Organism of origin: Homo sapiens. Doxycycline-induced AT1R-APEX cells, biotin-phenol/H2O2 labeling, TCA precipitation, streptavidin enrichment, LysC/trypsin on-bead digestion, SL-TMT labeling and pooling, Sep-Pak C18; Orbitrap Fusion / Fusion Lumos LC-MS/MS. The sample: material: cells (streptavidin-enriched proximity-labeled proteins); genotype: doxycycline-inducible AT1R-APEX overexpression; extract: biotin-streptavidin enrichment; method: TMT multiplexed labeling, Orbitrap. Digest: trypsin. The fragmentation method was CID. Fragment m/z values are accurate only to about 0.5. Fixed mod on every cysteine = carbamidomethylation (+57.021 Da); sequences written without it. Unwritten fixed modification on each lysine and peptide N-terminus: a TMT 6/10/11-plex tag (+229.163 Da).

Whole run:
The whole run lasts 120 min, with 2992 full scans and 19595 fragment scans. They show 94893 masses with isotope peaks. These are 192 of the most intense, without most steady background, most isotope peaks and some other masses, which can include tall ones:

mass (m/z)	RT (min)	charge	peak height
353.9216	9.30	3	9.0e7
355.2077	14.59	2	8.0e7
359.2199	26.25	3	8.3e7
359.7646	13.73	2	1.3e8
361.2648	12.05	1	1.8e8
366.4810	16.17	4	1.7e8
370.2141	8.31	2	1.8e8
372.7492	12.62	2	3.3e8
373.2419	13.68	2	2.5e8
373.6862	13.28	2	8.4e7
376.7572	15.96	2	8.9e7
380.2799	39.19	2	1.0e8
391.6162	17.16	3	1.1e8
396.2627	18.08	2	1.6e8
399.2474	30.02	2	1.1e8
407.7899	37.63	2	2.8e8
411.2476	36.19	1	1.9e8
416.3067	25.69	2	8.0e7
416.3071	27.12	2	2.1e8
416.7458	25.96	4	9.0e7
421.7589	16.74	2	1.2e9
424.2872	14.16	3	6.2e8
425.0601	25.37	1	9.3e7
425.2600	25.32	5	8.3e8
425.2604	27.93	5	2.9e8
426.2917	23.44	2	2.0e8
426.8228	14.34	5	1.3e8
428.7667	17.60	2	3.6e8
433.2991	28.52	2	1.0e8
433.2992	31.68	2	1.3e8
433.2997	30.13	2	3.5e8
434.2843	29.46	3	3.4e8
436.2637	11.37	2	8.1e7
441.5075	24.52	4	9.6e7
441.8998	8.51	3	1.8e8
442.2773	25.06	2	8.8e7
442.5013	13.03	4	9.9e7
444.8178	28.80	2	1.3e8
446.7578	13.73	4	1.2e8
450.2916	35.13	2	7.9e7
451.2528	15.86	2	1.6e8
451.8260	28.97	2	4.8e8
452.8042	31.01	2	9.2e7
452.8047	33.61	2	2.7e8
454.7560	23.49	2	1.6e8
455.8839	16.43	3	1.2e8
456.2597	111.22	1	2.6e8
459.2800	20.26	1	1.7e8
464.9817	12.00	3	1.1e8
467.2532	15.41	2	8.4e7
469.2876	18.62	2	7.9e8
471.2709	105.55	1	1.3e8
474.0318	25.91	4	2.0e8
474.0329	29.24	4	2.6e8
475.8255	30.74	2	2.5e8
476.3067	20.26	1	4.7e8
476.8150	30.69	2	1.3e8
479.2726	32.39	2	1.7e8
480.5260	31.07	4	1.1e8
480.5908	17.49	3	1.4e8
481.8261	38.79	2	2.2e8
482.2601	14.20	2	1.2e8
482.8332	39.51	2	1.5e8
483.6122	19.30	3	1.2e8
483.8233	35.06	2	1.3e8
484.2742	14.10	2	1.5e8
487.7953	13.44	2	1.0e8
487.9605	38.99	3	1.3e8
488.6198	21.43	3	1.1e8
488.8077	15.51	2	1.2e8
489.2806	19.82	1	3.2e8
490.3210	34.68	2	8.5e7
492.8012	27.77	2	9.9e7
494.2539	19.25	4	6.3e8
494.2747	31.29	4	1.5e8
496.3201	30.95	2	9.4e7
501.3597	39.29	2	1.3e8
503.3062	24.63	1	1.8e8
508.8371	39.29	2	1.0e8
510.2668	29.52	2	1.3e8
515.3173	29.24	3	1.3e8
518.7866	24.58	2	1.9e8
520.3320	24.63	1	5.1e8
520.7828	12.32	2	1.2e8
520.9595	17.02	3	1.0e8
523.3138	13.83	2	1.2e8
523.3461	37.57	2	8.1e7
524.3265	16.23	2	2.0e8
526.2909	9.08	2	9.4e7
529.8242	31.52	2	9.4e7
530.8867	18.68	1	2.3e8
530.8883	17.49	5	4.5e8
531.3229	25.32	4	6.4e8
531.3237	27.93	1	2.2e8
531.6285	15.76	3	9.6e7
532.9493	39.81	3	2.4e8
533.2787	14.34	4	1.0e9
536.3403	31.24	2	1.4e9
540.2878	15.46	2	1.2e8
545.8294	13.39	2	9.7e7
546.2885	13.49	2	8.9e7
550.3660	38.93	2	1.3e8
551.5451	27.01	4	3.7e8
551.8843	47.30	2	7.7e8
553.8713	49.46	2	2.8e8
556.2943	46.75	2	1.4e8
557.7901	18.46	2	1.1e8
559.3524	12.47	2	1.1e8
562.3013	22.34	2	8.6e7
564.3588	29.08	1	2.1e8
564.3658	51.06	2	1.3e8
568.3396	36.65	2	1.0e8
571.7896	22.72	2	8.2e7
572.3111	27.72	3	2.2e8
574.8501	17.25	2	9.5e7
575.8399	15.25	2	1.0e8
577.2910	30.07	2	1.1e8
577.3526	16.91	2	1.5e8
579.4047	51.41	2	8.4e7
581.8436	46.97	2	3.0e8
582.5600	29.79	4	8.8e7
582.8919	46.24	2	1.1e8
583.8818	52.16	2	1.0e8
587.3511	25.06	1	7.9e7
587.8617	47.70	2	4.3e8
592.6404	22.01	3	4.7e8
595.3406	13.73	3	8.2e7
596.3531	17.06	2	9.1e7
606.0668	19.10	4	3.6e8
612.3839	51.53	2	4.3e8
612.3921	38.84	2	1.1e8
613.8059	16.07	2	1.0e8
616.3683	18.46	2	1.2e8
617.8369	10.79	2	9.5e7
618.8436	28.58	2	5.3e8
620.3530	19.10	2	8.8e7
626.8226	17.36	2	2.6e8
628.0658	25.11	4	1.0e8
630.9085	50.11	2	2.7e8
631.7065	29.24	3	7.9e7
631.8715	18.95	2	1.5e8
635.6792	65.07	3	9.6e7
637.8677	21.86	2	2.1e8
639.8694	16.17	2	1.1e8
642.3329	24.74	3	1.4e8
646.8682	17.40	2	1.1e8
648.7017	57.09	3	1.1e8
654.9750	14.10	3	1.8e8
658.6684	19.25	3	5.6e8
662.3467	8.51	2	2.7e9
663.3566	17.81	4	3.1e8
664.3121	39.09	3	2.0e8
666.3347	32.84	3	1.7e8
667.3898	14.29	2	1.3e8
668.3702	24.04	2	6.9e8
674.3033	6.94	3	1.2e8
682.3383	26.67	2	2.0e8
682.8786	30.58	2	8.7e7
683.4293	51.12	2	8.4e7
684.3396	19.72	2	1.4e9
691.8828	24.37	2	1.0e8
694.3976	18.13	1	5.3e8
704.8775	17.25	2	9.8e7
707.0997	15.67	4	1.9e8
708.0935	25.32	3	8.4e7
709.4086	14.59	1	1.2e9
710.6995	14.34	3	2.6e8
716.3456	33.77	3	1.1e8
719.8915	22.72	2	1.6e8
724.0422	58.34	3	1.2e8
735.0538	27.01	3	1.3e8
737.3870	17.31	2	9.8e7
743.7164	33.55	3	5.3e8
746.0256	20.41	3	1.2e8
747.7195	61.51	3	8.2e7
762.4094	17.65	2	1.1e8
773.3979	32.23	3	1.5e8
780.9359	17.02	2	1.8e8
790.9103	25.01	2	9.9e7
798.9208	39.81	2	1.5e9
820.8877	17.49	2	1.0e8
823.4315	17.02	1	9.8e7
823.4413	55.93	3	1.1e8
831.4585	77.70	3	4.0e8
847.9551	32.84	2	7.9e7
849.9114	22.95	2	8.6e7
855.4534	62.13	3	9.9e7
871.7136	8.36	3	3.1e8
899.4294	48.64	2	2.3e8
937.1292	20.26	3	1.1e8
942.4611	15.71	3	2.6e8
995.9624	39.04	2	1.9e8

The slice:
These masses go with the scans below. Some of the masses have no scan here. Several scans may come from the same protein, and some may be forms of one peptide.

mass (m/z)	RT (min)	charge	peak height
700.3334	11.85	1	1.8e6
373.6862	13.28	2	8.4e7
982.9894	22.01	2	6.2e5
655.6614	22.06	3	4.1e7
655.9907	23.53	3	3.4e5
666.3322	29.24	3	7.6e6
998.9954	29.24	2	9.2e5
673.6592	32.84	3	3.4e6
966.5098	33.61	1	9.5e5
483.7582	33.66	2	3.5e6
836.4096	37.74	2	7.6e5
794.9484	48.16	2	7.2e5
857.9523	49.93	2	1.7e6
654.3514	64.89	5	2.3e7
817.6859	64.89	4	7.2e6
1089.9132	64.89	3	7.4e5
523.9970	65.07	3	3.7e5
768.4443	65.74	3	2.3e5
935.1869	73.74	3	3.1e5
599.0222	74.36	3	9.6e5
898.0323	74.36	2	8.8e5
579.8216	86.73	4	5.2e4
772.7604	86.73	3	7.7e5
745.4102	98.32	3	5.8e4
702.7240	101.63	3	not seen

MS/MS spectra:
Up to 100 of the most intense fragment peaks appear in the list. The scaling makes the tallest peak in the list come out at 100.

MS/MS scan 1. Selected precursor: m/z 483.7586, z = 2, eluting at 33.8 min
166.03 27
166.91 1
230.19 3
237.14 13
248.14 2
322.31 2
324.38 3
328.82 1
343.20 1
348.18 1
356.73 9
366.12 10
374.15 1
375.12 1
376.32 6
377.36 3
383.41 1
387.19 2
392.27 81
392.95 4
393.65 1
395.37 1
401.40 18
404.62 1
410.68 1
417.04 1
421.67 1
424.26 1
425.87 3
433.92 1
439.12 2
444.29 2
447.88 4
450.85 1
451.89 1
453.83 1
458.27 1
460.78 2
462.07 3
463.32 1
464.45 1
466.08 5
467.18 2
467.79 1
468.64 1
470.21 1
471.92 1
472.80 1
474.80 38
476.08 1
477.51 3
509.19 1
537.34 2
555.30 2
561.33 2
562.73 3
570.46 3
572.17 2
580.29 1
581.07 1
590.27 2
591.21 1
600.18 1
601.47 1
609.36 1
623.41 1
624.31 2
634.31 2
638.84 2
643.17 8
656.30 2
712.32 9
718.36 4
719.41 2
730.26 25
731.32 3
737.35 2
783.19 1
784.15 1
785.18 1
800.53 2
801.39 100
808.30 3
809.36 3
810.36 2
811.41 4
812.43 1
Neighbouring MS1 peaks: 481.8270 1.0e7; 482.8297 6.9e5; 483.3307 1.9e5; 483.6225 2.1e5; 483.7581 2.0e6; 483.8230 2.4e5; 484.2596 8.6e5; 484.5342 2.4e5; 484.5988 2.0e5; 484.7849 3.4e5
Proposed sequence: LDNASAF
Conf.: 0.99
Source protein: Pyruvate carboxylase, mitochondrial (PC, P11498) (or a close relative)
Annotated peaks: y1 (166.03), y2 (237.14), p-H2O 2+ (474.80), b3-NH3 (555.30), b4 (643.17), b5-H2O (712.32), b5 (730.26), b5 13C (731.32), b6 (801.39)

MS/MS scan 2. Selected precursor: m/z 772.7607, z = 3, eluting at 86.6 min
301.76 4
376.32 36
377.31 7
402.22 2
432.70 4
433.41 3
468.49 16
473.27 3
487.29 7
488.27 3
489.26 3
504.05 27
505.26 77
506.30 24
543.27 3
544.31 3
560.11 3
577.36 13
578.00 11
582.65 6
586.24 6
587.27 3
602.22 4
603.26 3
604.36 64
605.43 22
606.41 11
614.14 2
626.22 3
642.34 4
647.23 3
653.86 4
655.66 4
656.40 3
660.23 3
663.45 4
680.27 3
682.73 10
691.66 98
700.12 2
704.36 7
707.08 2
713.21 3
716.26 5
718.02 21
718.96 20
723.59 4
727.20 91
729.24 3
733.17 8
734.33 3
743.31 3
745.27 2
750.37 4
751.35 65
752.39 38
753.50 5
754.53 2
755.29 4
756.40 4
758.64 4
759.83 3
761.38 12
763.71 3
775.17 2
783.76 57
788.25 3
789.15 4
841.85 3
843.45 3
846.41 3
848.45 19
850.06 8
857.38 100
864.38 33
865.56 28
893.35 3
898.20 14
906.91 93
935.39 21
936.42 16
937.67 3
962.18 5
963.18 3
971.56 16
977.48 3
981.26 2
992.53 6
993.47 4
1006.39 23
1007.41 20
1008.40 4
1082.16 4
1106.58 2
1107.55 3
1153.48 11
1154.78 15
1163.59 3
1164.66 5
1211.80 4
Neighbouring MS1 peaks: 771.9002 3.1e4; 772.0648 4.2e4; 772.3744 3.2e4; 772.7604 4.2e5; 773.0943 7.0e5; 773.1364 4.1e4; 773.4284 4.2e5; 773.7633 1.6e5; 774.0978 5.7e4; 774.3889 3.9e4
Proposed sequence: AYSEALAAFGNGALFVEK
Conf.: 0.99
Source protein: Pyruvate carboxylase, mitochondrial (PC, P11498)
Annotated peaks: y1 (376.32), y1 13C (377.31), y6 2+ or b7 2+ (468.49), y2 (505.26), y2 13C (506.30), b9 2+ (577.36), y3 (604.36), y3 13C (605.43), b4 (680.27), y11 2+ or b12 2+ (691.66), b13-H2O 2+ or y12-H2O 2+ (718.02), y12 2+ or b13 2+ (727.20), b5-H2O or y4-H2O (733.17), y4 or b5 (751.35), y13 2+ or b14 2+ (783.76), b15 2+ (857.38), y5 or b6 (864.38), b16 2+ (906.91), y6 or b7 (935.39), y7 (992.53), y7 13C (993.47), b8 (1006.39), y8 (1106.58), b9 (1153.48), y9 (1163.59)

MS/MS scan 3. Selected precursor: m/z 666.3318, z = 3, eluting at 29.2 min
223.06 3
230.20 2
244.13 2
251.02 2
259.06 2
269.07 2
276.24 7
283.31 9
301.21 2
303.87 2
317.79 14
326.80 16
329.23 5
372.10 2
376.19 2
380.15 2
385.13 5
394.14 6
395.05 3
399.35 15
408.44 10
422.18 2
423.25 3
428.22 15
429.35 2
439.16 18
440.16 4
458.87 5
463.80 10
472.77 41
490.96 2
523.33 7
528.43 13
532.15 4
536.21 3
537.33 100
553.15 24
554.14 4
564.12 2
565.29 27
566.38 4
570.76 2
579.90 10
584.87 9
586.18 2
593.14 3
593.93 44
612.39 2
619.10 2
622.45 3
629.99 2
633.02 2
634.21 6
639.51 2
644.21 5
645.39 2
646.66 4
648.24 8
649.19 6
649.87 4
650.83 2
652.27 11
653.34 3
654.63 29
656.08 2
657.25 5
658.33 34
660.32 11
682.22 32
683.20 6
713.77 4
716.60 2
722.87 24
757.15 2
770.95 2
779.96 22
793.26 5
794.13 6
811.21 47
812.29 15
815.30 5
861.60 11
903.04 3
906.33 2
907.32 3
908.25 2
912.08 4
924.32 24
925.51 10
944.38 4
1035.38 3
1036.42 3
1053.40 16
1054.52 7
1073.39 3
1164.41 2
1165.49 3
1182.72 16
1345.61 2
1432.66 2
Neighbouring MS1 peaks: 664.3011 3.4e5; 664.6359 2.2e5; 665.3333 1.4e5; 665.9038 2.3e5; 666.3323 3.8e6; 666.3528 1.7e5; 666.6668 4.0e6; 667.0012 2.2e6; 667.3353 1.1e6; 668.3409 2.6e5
Proposed sequence: VVHSYEELEENYTR
Conf.: 0.99
Source protein: Pyruvate carboxylase, mitochondrial (PC, P11498)
Annotated peaks: b3 2+ (283.31), b4-H2O 2+ (317.79), b4 2+ (326.80), b1 (329.23), b5 2+ (408.44), y3-NH3 (422.18), b2 (428.22), b2 13C (429.35), y3 (439.16), y3 13C (440.16), b6-H2O 2+ (463.80), b6 2+ (472.77), b7-H2O 2+ (528.43), y4-NH3 (536.21), a3 or b7 2+ (537.33), y4 (553.15), y4 13C (554.14), b3 (565.29), b3 13C (566.38), b8-H2O 2+ (584.87), b8 2+ (593.93), b4-H2O (634.21), b4 (652.27), b4 13C (653.34), b9 2+ (658.33), p-H2O 3+ (660.32), y5 (682.22), y5 13C (683.20), b10-H2O 2+ (713.77), b10 2+ (722.87), b11 2+ (779.96), y6-H2O (793.26), y6 (811.21), y6 13C (812.29), b5 (815.30), b12 2+ (861.60), y7-NH3 (907.32), y7-NH3 13C (908.25), b13 2+ (912.08), y7 (924.32), y7 13C (925.51), b6 (944.38), y8-H2O (1035.38), y8-NH3 (1036.42), y8 (1053.40), y8 13C (1054.52), b7 (1073.39), y10 (1345.61), y11 (1432.66)

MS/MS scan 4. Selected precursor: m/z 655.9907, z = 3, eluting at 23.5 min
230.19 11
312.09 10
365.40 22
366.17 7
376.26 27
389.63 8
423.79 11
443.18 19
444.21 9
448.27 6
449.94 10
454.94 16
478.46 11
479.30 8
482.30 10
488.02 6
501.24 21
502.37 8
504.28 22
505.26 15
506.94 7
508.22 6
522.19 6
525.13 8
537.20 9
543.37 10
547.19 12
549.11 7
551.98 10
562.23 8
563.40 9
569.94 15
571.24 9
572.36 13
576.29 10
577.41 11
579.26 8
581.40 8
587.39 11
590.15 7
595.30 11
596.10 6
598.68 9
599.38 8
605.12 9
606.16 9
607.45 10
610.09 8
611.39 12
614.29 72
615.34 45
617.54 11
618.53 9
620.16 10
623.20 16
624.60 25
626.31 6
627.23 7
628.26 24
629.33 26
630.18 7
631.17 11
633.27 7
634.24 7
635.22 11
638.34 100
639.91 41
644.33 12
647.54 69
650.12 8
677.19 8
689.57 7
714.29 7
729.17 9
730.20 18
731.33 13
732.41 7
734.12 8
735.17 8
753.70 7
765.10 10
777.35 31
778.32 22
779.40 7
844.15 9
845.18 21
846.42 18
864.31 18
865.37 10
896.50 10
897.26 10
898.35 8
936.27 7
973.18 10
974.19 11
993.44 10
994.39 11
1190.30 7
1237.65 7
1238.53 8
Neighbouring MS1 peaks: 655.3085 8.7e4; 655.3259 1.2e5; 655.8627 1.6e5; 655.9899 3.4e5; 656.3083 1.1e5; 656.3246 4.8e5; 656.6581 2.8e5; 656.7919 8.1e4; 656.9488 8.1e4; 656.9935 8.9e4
Proposed sequence: TVAIYSEQDTGQ(deam)MHR
Conf.: 0.50
Alternatives: TVAIYSEQ(deam)DTGQMHR (confidence 0.45)
Source protein: Pyruvate carboxylase, mitochondrial (PC, P11498)
Annotated peaks for the leading candidate: y2 (312.09), y3 (443.18), b3 (501.24), b3 13C (502.37), y10 2+ (595.30), b4 (614.29), y5 (629.33), y5 13C (630.18), p-H2O 3+ (650.12), y6 (730.20), b5 (777.35), y7 (845.18), b6 (864.31), b6 13C (865.37), b14 2+ (896.50), y8 (973.18), b7 (993.44)

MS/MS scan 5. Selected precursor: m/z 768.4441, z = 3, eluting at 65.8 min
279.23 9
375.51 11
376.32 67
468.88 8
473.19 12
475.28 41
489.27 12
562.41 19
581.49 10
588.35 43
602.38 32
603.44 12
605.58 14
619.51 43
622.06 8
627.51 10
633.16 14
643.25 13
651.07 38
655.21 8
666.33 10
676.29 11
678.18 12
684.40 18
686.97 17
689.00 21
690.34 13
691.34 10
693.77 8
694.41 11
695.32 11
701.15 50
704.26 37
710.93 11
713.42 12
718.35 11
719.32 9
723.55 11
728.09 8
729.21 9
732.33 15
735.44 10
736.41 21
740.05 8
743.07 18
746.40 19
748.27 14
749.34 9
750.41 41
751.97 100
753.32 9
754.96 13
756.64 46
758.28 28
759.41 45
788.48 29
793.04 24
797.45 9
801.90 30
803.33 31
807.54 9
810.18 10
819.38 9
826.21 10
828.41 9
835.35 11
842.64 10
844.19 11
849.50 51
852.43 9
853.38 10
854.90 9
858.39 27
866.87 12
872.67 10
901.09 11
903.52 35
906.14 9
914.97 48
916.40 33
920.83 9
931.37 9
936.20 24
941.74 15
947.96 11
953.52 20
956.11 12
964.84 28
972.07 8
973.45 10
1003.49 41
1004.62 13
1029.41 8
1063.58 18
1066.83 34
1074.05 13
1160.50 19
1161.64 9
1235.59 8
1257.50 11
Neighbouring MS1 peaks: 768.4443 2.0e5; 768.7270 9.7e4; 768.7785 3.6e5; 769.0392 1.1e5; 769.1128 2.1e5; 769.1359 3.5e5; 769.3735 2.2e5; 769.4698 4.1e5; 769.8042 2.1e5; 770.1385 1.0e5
Proposed sequence: AFQGAVISPHYDSLLVK
Conf.: 0.99
Source protein: Pyruvate carboxylase, mitochondrial (PC, P11498)
Annotated peaks: y1 (376.32), y2 (475.28), y3 (588.35), y8 2+ (602.38), b10 2+ or y15 3+ (619.51), b4 (633.16), y9 2+ (651.07), y10 2+ (694.41), b11 2+ or y4 (701.15), b5 (704.26), b12 2+ (758.28), y5 (788.48), b13 2+ (801.90), b6 (803.33), b14-H2O 2+ (849.50), b14 2+ (858.39), y6 (903.52), b15 2+ (914.97), b7 (916.40), b8 (1003.49), b8 13C (1004.62), y7 (1066.83)

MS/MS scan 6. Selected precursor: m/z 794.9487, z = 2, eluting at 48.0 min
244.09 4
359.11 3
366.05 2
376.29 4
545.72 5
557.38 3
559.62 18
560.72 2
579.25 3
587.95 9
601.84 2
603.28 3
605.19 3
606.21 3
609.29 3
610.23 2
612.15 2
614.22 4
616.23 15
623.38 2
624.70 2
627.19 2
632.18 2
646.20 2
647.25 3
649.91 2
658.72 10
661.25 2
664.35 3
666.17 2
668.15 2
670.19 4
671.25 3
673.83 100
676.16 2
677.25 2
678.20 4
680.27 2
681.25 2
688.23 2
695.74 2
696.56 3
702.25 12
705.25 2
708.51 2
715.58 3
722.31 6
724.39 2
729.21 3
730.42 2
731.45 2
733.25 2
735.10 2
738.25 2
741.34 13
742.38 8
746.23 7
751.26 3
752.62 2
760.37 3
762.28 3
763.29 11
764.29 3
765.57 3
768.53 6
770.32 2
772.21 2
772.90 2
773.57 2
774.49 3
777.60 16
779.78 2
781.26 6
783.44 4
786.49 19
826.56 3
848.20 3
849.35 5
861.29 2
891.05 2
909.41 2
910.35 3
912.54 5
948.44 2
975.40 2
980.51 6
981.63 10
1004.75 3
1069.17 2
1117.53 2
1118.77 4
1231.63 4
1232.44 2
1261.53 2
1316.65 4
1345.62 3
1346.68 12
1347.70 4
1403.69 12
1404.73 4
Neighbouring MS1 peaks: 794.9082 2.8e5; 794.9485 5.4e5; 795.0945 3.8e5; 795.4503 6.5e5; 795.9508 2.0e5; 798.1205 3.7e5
Proposed sequence: VVEIAPAAHLDPQ
Conf.: 0.99
Source protein: Pyruvate carboxylase, mitochondrial (PC, P11498)
Annotated peaks: y2 (244.09), y3 (359.11), b3 (557.38), b9 2+ (559.62), y5 (609.29), b10 2+ (616.23), b11 2+ (673.83), b5 (741.34), b5 13C (742.38), y7 (751.26), b8 (980.51), b11 (1345.62)

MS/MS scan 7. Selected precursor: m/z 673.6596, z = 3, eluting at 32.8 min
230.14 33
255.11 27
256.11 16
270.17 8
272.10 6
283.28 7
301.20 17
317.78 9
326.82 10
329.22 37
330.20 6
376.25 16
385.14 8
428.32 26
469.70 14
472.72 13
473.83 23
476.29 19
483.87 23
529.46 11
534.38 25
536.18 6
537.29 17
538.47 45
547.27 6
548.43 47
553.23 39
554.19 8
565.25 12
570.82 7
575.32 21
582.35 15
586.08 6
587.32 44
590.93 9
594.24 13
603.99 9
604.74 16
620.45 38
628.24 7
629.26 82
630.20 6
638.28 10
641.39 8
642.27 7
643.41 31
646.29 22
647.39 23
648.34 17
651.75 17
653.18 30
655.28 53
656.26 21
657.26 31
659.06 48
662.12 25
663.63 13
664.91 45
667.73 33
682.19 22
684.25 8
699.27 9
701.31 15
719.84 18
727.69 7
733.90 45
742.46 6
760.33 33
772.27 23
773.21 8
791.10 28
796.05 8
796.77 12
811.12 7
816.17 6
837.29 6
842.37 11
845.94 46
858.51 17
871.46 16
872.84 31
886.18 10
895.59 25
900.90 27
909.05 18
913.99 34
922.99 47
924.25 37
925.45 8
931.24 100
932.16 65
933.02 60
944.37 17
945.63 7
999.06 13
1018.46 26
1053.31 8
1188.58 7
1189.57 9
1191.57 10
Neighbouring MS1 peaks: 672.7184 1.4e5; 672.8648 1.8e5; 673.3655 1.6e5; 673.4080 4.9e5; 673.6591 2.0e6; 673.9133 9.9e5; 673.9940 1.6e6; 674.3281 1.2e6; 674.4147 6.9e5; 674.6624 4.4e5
Proposed sequence: none found

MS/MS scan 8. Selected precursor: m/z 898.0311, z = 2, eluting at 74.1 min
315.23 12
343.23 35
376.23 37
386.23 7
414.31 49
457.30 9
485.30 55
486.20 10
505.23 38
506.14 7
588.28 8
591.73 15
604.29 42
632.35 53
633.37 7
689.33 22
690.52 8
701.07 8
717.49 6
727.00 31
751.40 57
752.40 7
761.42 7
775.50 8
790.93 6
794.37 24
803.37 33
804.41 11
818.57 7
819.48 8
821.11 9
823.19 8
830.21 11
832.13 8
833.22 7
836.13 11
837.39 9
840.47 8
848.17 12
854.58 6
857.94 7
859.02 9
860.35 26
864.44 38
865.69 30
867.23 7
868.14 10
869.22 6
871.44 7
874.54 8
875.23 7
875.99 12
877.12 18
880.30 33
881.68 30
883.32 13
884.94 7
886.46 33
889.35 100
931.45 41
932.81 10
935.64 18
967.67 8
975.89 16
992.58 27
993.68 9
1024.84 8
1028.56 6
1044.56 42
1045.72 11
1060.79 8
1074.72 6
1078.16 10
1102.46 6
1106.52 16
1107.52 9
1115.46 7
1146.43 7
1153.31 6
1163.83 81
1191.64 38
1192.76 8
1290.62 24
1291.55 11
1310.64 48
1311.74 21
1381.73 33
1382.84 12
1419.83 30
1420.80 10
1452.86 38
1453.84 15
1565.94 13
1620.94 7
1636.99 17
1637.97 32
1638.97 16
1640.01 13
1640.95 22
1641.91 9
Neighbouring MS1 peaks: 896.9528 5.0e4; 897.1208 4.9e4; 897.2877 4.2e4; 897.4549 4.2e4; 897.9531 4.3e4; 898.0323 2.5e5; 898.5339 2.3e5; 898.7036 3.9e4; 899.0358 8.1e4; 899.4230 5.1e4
Relative to scan 2, the neutral mass is about 521.21 Da lighter. Recurring here: scan 2's y1, y2, y3, y7 and y8. Shifted by that mass: that scan's b8 to 485.30 (b3 here), b9 to 632.35 (b4 here).
Proposed sequence: LAAFGNGALFVEK
Conf.: 0.99
Source protein: Pyruvate carboxylase, mitochondrial (PC, P11498)
Annotated peaks: a1 (315.23), b1 (343.23), y1 (376.23), a2 (386.23), b2 (414.31), a3 (457.30), b3 (485.30), b3 13C (486.20), y2 (505.23), y2 13C (506.14), y3 (604.29), b4 (632.35), b4 13C (633.37), b5 (689.33), b5 13C (690.52), y12 2+ (727.00), y4 (751.40), y4 13C (752.40), b6 (803.37), b6 13C (804.41), b7 (860.35), y5 (864.44), p-H2O 2+ (889.35), b8 (931.45), y6 (935.64), y7 (992.58), y7 13C (993.68), b9 (1044.56), b9 13C (1045.72), y8 (1106.52), y8 13C (1107.52), b10 (1191.64), b10 13C (1192.76), b11 (1290.62), b11 13C (1291.55), y10 (1310.64), y10 13C (1311.74), y11 (1381.73), y11 13C (1382.84), b12 (1419.83), b12 13C (1420.80), y12 (1452.86), y12 13C (1453.84)

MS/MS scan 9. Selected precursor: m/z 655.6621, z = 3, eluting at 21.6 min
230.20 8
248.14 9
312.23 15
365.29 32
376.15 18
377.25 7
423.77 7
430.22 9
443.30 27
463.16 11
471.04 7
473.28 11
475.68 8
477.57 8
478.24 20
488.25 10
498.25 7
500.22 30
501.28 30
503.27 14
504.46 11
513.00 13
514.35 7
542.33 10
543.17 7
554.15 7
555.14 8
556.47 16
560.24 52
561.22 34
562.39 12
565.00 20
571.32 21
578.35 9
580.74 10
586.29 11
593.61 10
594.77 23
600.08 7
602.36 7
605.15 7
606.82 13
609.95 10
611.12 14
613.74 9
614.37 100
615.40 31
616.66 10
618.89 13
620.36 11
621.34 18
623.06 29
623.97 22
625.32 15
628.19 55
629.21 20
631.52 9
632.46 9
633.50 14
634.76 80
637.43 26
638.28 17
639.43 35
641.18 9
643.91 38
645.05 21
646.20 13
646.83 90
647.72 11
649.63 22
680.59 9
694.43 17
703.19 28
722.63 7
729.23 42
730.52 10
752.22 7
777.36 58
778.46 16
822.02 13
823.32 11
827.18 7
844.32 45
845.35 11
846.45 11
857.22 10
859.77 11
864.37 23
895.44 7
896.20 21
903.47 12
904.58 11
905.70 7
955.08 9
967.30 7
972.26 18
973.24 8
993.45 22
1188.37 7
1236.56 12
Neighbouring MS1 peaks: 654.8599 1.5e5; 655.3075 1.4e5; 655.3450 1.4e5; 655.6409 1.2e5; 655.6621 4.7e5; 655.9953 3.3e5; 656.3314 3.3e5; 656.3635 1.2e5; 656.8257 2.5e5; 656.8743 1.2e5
Proposed sequence: TVAIYSEQDTGQMHR
Conf.: 0.99
Source protein: Pyruvate carboxylase, mitochondrial (PC, P11498)
Annotated peaks: y2 (312.23), y6 2+ (365.29), b2 (430.22), y3 (443.30), a3 (473.28), y8-H2O 2+ (477.57), b3 (501.28), y4-NH3 (554.15), y4 (571.32), y10 2+ (594.77), b4 (614.37), b4 13C (615.40), b9 2+ (618.89), y5 (628.19), y5 13C (629.21), p-H2O 3+ (649.63), y6 (729.23), b5 (777.36), b5 13C (778.46), y7 (844.32), y7 13C (845.35), b6 (864.37), b14 2+ (896.20), b7 (993.45), y10 (1188.37), b9 (1236.56)

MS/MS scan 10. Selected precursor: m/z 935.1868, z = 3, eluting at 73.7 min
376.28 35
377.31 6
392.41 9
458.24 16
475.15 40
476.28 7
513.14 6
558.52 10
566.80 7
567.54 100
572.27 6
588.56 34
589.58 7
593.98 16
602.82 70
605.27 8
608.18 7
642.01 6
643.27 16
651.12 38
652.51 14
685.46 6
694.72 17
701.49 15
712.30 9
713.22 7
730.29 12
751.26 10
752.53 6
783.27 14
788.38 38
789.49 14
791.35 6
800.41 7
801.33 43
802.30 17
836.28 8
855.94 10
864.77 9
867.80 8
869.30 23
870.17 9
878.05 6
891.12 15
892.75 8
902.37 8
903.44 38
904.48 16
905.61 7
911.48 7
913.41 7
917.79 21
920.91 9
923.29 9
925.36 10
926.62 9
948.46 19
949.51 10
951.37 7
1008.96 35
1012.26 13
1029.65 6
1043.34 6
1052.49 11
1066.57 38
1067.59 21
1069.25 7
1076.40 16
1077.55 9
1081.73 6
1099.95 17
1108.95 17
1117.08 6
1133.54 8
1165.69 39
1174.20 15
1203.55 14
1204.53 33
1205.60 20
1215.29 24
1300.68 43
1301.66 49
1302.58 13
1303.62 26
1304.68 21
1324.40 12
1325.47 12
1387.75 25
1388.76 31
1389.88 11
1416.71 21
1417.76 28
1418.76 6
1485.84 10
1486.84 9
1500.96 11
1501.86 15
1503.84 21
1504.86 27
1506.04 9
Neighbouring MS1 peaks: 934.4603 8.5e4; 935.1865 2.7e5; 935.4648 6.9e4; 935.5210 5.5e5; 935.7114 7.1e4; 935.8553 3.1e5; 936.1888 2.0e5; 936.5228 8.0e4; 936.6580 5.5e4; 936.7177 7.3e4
Compared with scan 5, this peptide measures about 500.23 Da heavier. The peaks in common include that scan's y1, y2, y3, y5, y6 and y7. Shifted by that mass: that scan's b4 to 1133.54 (b9 here), b5 to 1204.53 (b10 here), b6 to 1303.62 (b11 here), b7 to 1416.71 (b12 here), b8 to 1503.84 (b13 here).
Proposed sequence: LDNASAFQGAVISPHYDSLLVK
Conf.: 0.99
Source protein: Pyruvate carboxylase, mitochondrial (PC, P11498)
Annotated peaks: y1 (376.28), y1 13C (377.31), b2 (458.24), y2 (475.15), y2 13C (476.28), b3 (572.27), y3 (588.56), y3 13C (589.58), y8 2+ or b10 2+ (602.82), b4 (643.27), b11 2+ (652.51), y4 (701.49), b5-H2O (712.30), b5 (730.29), b13 2+ (752.53), y5 (788.38), y5 13C (789.49), y12 2+ (800.41), b6 (801.33), b6 13C (802.30), y14 2+ (864.77), b15 2+ (869.30), y6 (903.44), y6 13C (904.48), b7 (948.46), b7 13C (949.51), b17 2+ (1008.96), b18 2+ (1052.49), y7 (1066.57), y7 13C (1067.59), b8 (1076.40), b8 13C (1077.55), b19 2+ (1108.95), y19 2+ (1117.08), b9 (1133.54), y8 (1203.55), b10 (1204.53), b10 13C (1205.60), y9 (1300.68), b11 (1303.62), b11 13C (1304.68), y10 (1387.75), b12 (1416.71), b13 (1503.84)

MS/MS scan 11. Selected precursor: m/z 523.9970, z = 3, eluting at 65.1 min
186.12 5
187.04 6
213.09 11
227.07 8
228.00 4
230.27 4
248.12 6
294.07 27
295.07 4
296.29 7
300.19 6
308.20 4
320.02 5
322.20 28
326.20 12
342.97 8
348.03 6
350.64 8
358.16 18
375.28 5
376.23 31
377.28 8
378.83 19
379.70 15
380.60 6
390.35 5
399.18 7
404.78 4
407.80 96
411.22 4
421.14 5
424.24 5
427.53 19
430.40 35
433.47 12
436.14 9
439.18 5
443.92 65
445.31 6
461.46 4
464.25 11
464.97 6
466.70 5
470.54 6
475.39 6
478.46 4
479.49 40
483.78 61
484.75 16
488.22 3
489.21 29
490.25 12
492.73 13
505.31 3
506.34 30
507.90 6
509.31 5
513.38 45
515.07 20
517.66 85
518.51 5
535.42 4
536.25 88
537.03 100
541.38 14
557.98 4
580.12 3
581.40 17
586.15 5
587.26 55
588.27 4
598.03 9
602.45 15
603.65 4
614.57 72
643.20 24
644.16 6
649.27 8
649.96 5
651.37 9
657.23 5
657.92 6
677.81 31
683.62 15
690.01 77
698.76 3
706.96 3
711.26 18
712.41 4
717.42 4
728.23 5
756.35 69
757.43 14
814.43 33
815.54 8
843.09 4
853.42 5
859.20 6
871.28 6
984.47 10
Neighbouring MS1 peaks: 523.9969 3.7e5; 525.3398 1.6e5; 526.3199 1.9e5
Proposed sequence: YLHIPDIIK
Conf.: 0.99
Source protein: Pyruvate carboxylase, mitochondrial (PC, P11498)
Annotated peaks: b3 2+ (322.20), y1-H2O (358.16), y1 (376.23), y1 13C (377.28), b4 2+ (378.83), y5 2+ (407.80), b5 2+ (427.53), y6 2+ (464.25), b2-H2O (488.22), y2 (489.21), y2 13C (490.25), b2 (506.34), b7 2+ (541.38), b8 2+ (598.03), y3 (602.45), b3 (643.20), b3 13C (644.16), y4 (717.42), b4 (756.35), b4 13C (757.43), y5 (814.43), y5 13C (815.54), b5 (853.42)

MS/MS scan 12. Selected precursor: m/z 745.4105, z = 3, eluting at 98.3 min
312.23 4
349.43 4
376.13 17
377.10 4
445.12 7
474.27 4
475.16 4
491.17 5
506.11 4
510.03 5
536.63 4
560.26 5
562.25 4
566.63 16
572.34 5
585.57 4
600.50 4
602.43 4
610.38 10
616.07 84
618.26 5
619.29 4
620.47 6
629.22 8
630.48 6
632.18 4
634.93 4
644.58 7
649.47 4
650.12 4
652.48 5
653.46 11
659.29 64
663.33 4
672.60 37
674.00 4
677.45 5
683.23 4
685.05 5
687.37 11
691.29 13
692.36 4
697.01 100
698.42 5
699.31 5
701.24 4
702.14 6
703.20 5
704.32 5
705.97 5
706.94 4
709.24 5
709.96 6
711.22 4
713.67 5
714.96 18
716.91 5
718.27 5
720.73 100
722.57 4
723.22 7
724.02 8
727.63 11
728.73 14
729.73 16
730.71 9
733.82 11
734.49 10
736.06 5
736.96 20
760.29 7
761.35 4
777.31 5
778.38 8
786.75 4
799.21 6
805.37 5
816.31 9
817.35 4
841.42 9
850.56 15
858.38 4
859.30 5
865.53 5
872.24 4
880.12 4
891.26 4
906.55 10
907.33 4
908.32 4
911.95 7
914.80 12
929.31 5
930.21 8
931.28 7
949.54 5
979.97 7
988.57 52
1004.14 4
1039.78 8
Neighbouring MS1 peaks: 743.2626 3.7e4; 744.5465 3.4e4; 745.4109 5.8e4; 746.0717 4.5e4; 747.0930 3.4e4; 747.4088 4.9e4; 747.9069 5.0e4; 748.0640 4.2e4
Proposed sequence: TNIAFLQNVLNNQQFLAG
Conf.: 0.65
Alternatives: other (confidence 0.35)
Source protein: Pyruvate carboxylase, mitochondrial (PC, P11498), if the peptide is right
Annotated peaks: b9 2+ (616.07), b10 2+ (672.60), b11 2+ (729.73), b13-H2O 2+ (841.42), b13 2+ (850.56), b14 2+ (914.80)

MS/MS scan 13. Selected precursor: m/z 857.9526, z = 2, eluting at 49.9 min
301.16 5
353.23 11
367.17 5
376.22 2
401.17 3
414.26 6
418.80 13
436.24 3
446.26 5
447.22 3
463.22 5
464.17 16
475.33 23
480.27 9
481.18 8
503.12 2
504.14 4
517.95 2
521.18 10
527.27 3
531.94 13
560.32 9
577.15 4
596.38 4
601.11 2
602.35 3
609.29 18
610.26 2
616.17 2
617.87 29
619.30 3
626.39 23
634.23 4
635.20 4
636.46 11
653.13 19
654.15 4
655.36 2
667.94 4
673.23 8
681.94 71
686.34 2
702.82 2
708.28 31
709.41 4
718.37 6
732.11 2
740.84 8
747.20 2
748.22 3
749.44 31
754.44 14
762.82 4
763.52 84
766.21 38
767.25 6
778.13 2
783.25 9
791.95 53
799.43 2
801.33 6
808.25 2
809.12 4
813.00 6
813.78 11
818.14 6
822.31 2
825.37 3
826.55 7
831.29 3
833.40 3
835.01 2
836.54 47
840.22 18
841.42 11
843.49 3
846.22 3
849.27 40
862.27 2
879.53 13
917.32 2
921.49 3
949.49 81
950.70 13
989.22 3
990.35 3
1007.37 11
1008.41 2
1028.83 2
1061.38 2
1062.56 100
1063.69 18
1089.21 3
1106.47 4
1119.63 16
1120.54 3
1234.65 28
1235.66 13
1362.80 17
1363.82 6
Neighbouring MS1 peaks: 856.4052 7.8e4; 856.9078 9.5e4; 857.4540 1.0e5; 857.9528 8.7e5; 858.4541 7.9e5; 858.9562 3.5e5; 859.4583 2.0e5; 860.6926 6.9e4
Proposed sequence: HIEVQILGDQYGN
Conf.: 0.99
Source protein: Pyruvate carboxylase, mitochondrial (PC, P11498)
Annotated peaks: y3 (353.23), b1 (367.17), y4-NH3 (464.17), b6 2+ (475.33), b2 (480.27), b7 2+ (531.94), b8 2+ (560.32), b3 (609.29), b3 13C (610.26), b9 2+ (617.87), y6 (653.13), y6 13C (654.15), b10 2+ (681.94), b4 (708.28), b4 13C (709.41), y7-H2O (748.22), b11 2+ (763.52), y7 (766.21), y7 13C (767.25), b12 2+ (791.95), b5 (836.54), p-H2O 2+ (849.27), y8 (879.53), b6 (949.49), y9-NH3 (990.35), y9 (1007.37), y9 13C (1008.41), b7 (1062.56), b7 13C (1063.69), y10 (1106.47), b8 (1119.63), b8 13C (1120.54), b9 (1234.65), b10 (1362.80), b10 13C (1363.82)

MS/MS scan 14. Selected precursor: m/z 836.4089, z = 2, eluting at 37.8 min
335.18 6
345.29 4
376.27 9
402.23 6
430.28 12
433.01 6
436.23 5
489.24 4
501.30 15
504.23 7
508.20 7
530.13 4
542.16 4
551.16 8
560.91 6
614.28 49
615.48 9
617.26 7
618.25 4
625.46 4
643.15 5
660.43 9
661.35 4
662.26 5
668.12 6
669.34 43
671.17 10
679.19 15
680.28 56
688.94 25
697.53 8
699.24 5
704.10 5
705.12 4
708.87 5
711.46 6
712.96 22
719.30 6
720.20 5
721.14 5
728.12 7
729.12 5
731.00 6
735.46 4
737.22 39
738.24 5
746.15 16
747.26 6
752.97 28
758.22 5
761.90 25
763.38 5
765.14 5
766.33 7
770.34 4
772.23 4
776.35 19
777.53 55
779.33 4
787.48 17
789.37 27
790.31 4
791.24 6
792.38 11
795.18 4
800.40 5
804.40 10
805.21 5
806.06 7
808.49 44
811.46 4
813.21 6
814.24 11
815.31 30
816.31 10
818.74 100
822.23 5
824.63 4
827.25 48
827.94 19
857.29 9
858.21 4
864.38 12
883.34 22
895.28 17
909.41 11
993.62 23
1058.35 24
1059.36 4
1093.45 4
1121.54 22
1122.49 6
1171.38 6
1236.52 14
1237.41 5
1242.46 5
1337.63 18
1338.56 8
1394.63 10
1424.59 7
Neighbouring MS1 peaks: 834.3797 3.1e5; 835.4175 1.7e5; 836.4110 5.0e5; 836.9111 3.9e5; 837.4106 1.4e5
Relative to scan 9, the neutral mass is about 293.16 Da lighter. Shared peaks include that scan's b2, b3, b4, b5, b6, b7 and b9. Shifted by that mass: scan 9's y5 to 335.18 (y3 here), y6 to 436.23 (y4 here), y7 to 551.16 (y5 here), y10 to 895.28 (y8 here).
Proposed sequence: TVAIYSEQDTGQM
Conf.: 0.99
Source protein: Pyruvate carboxylase, mitochondrial (PC, P11498)
Annotated peaks: y3 (335.18), a2 (402.23), b2 (430.28), y4 (436.23), b3 (501.30), y5 (551.16), b4 (614.28), b4 13C (615.48), y6 (679.19), b5 (777.53), y7-NH3 (791.24), y7 (808.49), p-H2O 2+ (827.25), b6 (864.38), y8 (895.28), b7 (993.62), y9 (1058.35), y9 13C (1059.36), b8 (1121.54), b8 13C (1122.49), y10 (1171.38), b9 (1236.52), b9 13C (1237.41), y11 (1242.46), b10 (1337.63), b10 13C (1338.56), b11 (1394.63)

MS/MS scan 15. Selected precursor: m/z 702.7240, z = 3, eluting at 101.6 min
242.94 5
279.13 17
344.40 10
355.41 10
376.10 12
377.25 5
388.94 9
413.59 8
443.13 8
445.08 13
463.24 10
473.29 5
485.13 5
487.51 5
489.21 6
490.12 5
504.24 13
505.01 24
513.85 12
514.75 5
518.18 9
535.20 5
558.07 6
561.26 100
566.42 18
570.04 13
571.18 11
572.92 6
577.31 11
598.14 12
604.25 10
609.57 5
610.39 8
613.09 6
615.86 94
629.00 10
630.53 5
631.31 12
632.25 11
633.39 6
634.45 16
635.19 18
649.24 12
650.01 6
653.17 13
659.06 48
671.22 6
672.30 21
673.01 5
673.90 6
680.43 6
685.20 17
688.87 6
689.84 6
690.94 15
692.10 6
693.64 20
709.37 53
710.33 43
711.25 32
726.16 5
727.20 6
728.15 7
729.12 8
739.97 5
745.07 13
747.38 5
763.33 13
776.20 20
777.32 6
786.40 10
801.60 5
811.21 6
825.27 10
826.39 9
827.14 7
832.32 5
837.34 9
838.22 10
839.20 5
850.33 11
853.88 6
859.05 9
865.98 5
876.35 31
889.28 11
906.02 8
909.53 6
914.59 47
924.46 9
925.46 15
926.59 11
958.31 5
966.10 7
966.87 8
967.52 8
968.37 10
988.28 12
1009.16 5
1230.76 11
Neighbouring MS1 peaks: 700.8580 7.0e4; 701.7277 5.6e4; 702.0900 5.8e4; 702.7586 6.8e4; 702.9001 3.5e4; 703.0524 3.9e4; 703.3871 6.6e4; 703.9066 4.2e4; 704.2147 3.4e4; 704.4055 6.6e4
Proposed sequence: TNIAFLQNVLNNQQFL
Conf.: 0.90
Source protein: Pyruvate carboxylase, mitochondrial (PC, P11498)
Annotated peaks: y2 (279.13), b2 (445.08), y4-NH3 (518.18), y4 (535.20), b8 2+ (566.42), b9 2+ (615.86), y5-H2O (631.31), y5 (649.24), b10 2+ (672.30), y6 (763.33), b5 (776.20), b5 13C (777.32), b12 2+ (786.40), b13 2+ (850.33), y7 (876.35), b6 (889.28), b14 2+ (914.59), b15 2+ (988.28), b9 (1230.76)

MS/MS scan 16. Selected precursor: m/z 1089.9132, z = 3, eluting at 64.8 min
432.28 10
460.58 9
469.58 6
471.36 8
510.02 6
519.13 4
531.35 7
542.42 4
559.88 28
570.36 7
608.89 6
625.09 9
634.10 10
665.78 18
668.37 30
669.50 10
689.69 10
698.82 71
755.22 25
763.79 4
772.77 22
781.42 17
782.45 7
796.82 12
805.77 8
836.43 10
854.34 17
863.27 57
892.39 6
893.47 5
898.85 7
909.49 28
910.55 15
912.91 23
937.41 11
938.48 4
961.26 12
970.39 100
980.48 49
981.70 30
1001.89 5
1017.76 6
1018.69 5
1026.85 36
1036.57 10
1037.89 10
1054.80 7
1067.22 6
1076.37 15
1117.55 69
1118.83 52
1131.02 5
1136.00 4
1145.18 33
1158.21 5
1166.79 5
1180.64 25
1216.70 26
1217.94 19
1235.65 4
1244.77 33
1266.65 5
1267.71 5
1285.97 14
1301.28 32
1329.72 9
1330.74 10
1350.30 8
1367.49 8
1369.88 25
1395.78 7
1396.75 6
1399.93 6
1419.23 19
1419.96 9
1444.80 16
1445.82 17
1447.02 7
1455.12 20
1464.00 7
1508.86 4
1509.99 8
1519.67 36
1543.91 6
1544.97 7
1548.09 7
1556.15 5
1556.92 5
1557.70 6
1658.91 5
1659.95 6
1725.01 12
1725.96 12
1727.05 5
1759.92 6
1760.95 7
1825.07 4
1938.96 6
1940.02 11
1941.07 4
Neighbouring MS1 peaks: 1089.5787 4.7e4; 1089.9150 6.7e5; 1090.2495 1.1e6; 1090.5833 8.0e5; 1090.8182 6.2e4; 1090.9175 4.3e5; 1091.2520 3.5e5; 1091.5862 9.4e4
Proposed sequence: LQVEHTVTEEITDVDLVHAQIHVAEGR
Conf.: 0.99
Source protein: Pyruvate carboxylase, mitochondrial (PC, P11498)
Annotated peaks: y4 (432.28), b2 (471.36), y5 (531.35), a3 (542.42), b3 (570.36), y11 2+ (608.89), y17 3+ or b9-H2O 2+ (625.09), b9 2+ (634.10), y6 (668.37), y6 13C (669.50), b10 2+ (698.82), b11 2+ (755.22), y14 2+ (772.77), y7 (781.42), y7 13C (782.45), b5 (836.43), b13 2+ (863.27), y8-NH3 (892.39), y8 (909.49), y8 13C (910.55), b14 2+ (912.91), b6 or y17 2+ (937.41), b15 2+ (970.39), y9 (980.48), b16 2+ (1026.85), b7 (1036.57), b17-H2O 2+ (1067.22), b17 2+ (1076.37), y10 (1117.55), y11 (1216.70), b9 (1266.65), y12 (1329.72), b10 (1395.78), b10 13C (1396.75), b23 2+ (1419.23), y13 (1444.80), b11 (1508.86), b25-H2O 2+ (1509.99), y14 (1543.91), y14 13C (1544.97), y15 (1658.91), y15 13C (1659.95), b13 (1725.01), b13 13C (1725.96), y16 (1759.92), y16 13C (1760.95), b15 (1938.96)

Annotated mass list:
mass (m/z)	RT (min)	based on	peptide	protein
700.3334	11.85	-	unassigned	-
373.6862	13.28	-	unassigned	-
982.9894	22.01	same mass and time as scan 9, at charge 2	TVAIYSEQDTGQMHR	PC
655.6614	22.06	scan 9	TVAIYSEQDTGQMHR	PC
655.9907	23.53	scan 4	TVAIYSEQDTGQ(deam)MHR (site uncertain)	PC
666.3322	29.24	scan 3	VVHSYEELEENYTR	PC
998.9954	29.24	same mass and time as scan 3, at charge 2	VVHSYEELEENYTR	PC
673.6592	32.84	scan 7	unassigned	-
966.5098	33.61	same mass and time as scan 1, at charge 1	LDNASAF	PC (or a close relative)
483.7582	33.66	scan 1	LDNASAF	PC (or a close relative)
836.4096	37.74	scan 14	TVAIYSEQDTGQM	PC
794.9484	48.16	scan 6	VVEIAPAAHLDPQ	PC
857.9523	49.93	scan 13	HIEVQILGDQYGN	PC
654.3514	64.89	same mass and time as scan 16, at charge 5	LQVEHTVTEEITDVDLVHAQIHVAEGR	PC
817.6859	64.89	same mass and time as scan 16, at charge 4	LQVEHTVTEEITDVDLVHAQIHVAEGR	PC
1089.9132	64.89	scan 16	LQVEHTVTEEITDVDLVHAQIHVAEGR	PC
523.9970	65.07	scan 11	YLHIPDIIK	PC
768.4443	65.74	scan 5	AFQGAVISPHYDSLLVK	PC
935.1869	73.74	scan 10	LDNASAFQGAVISPHYDSLLVK	PC
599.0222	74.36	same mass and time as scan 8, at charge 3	LAAFGNGALFVEK	PC
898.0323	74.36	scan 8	LAAFGNGALFVEK	PC
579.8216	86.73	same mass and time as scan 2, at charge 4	AYSEALAAFGNGALFVEK	PC
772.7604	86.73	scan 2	AYSEALAAFGNGALFVEK	PC
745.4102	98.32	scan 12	TNIAFLQNVLNNQQFLAG (uncertain)	PC, if the peptide is right
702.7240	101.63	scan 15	TNIAFLQNVLNNQQFL	PC

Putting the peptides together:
- Scans 1, 2, 3, 4, 5, 6, 8, 9, 10, 11, 13, 14, 15 and 16: 13 peptides of Pyruvate carboxylase, mitochondrial (PC, P11498). These scans cover residues 63-77, 96-104, 206-237, 244-256, 274-286, 329-355, 407-428 and 457-472 of its 1178 residues. 1 of the peptides could also come from a close relative. Scan 12 may belong here too.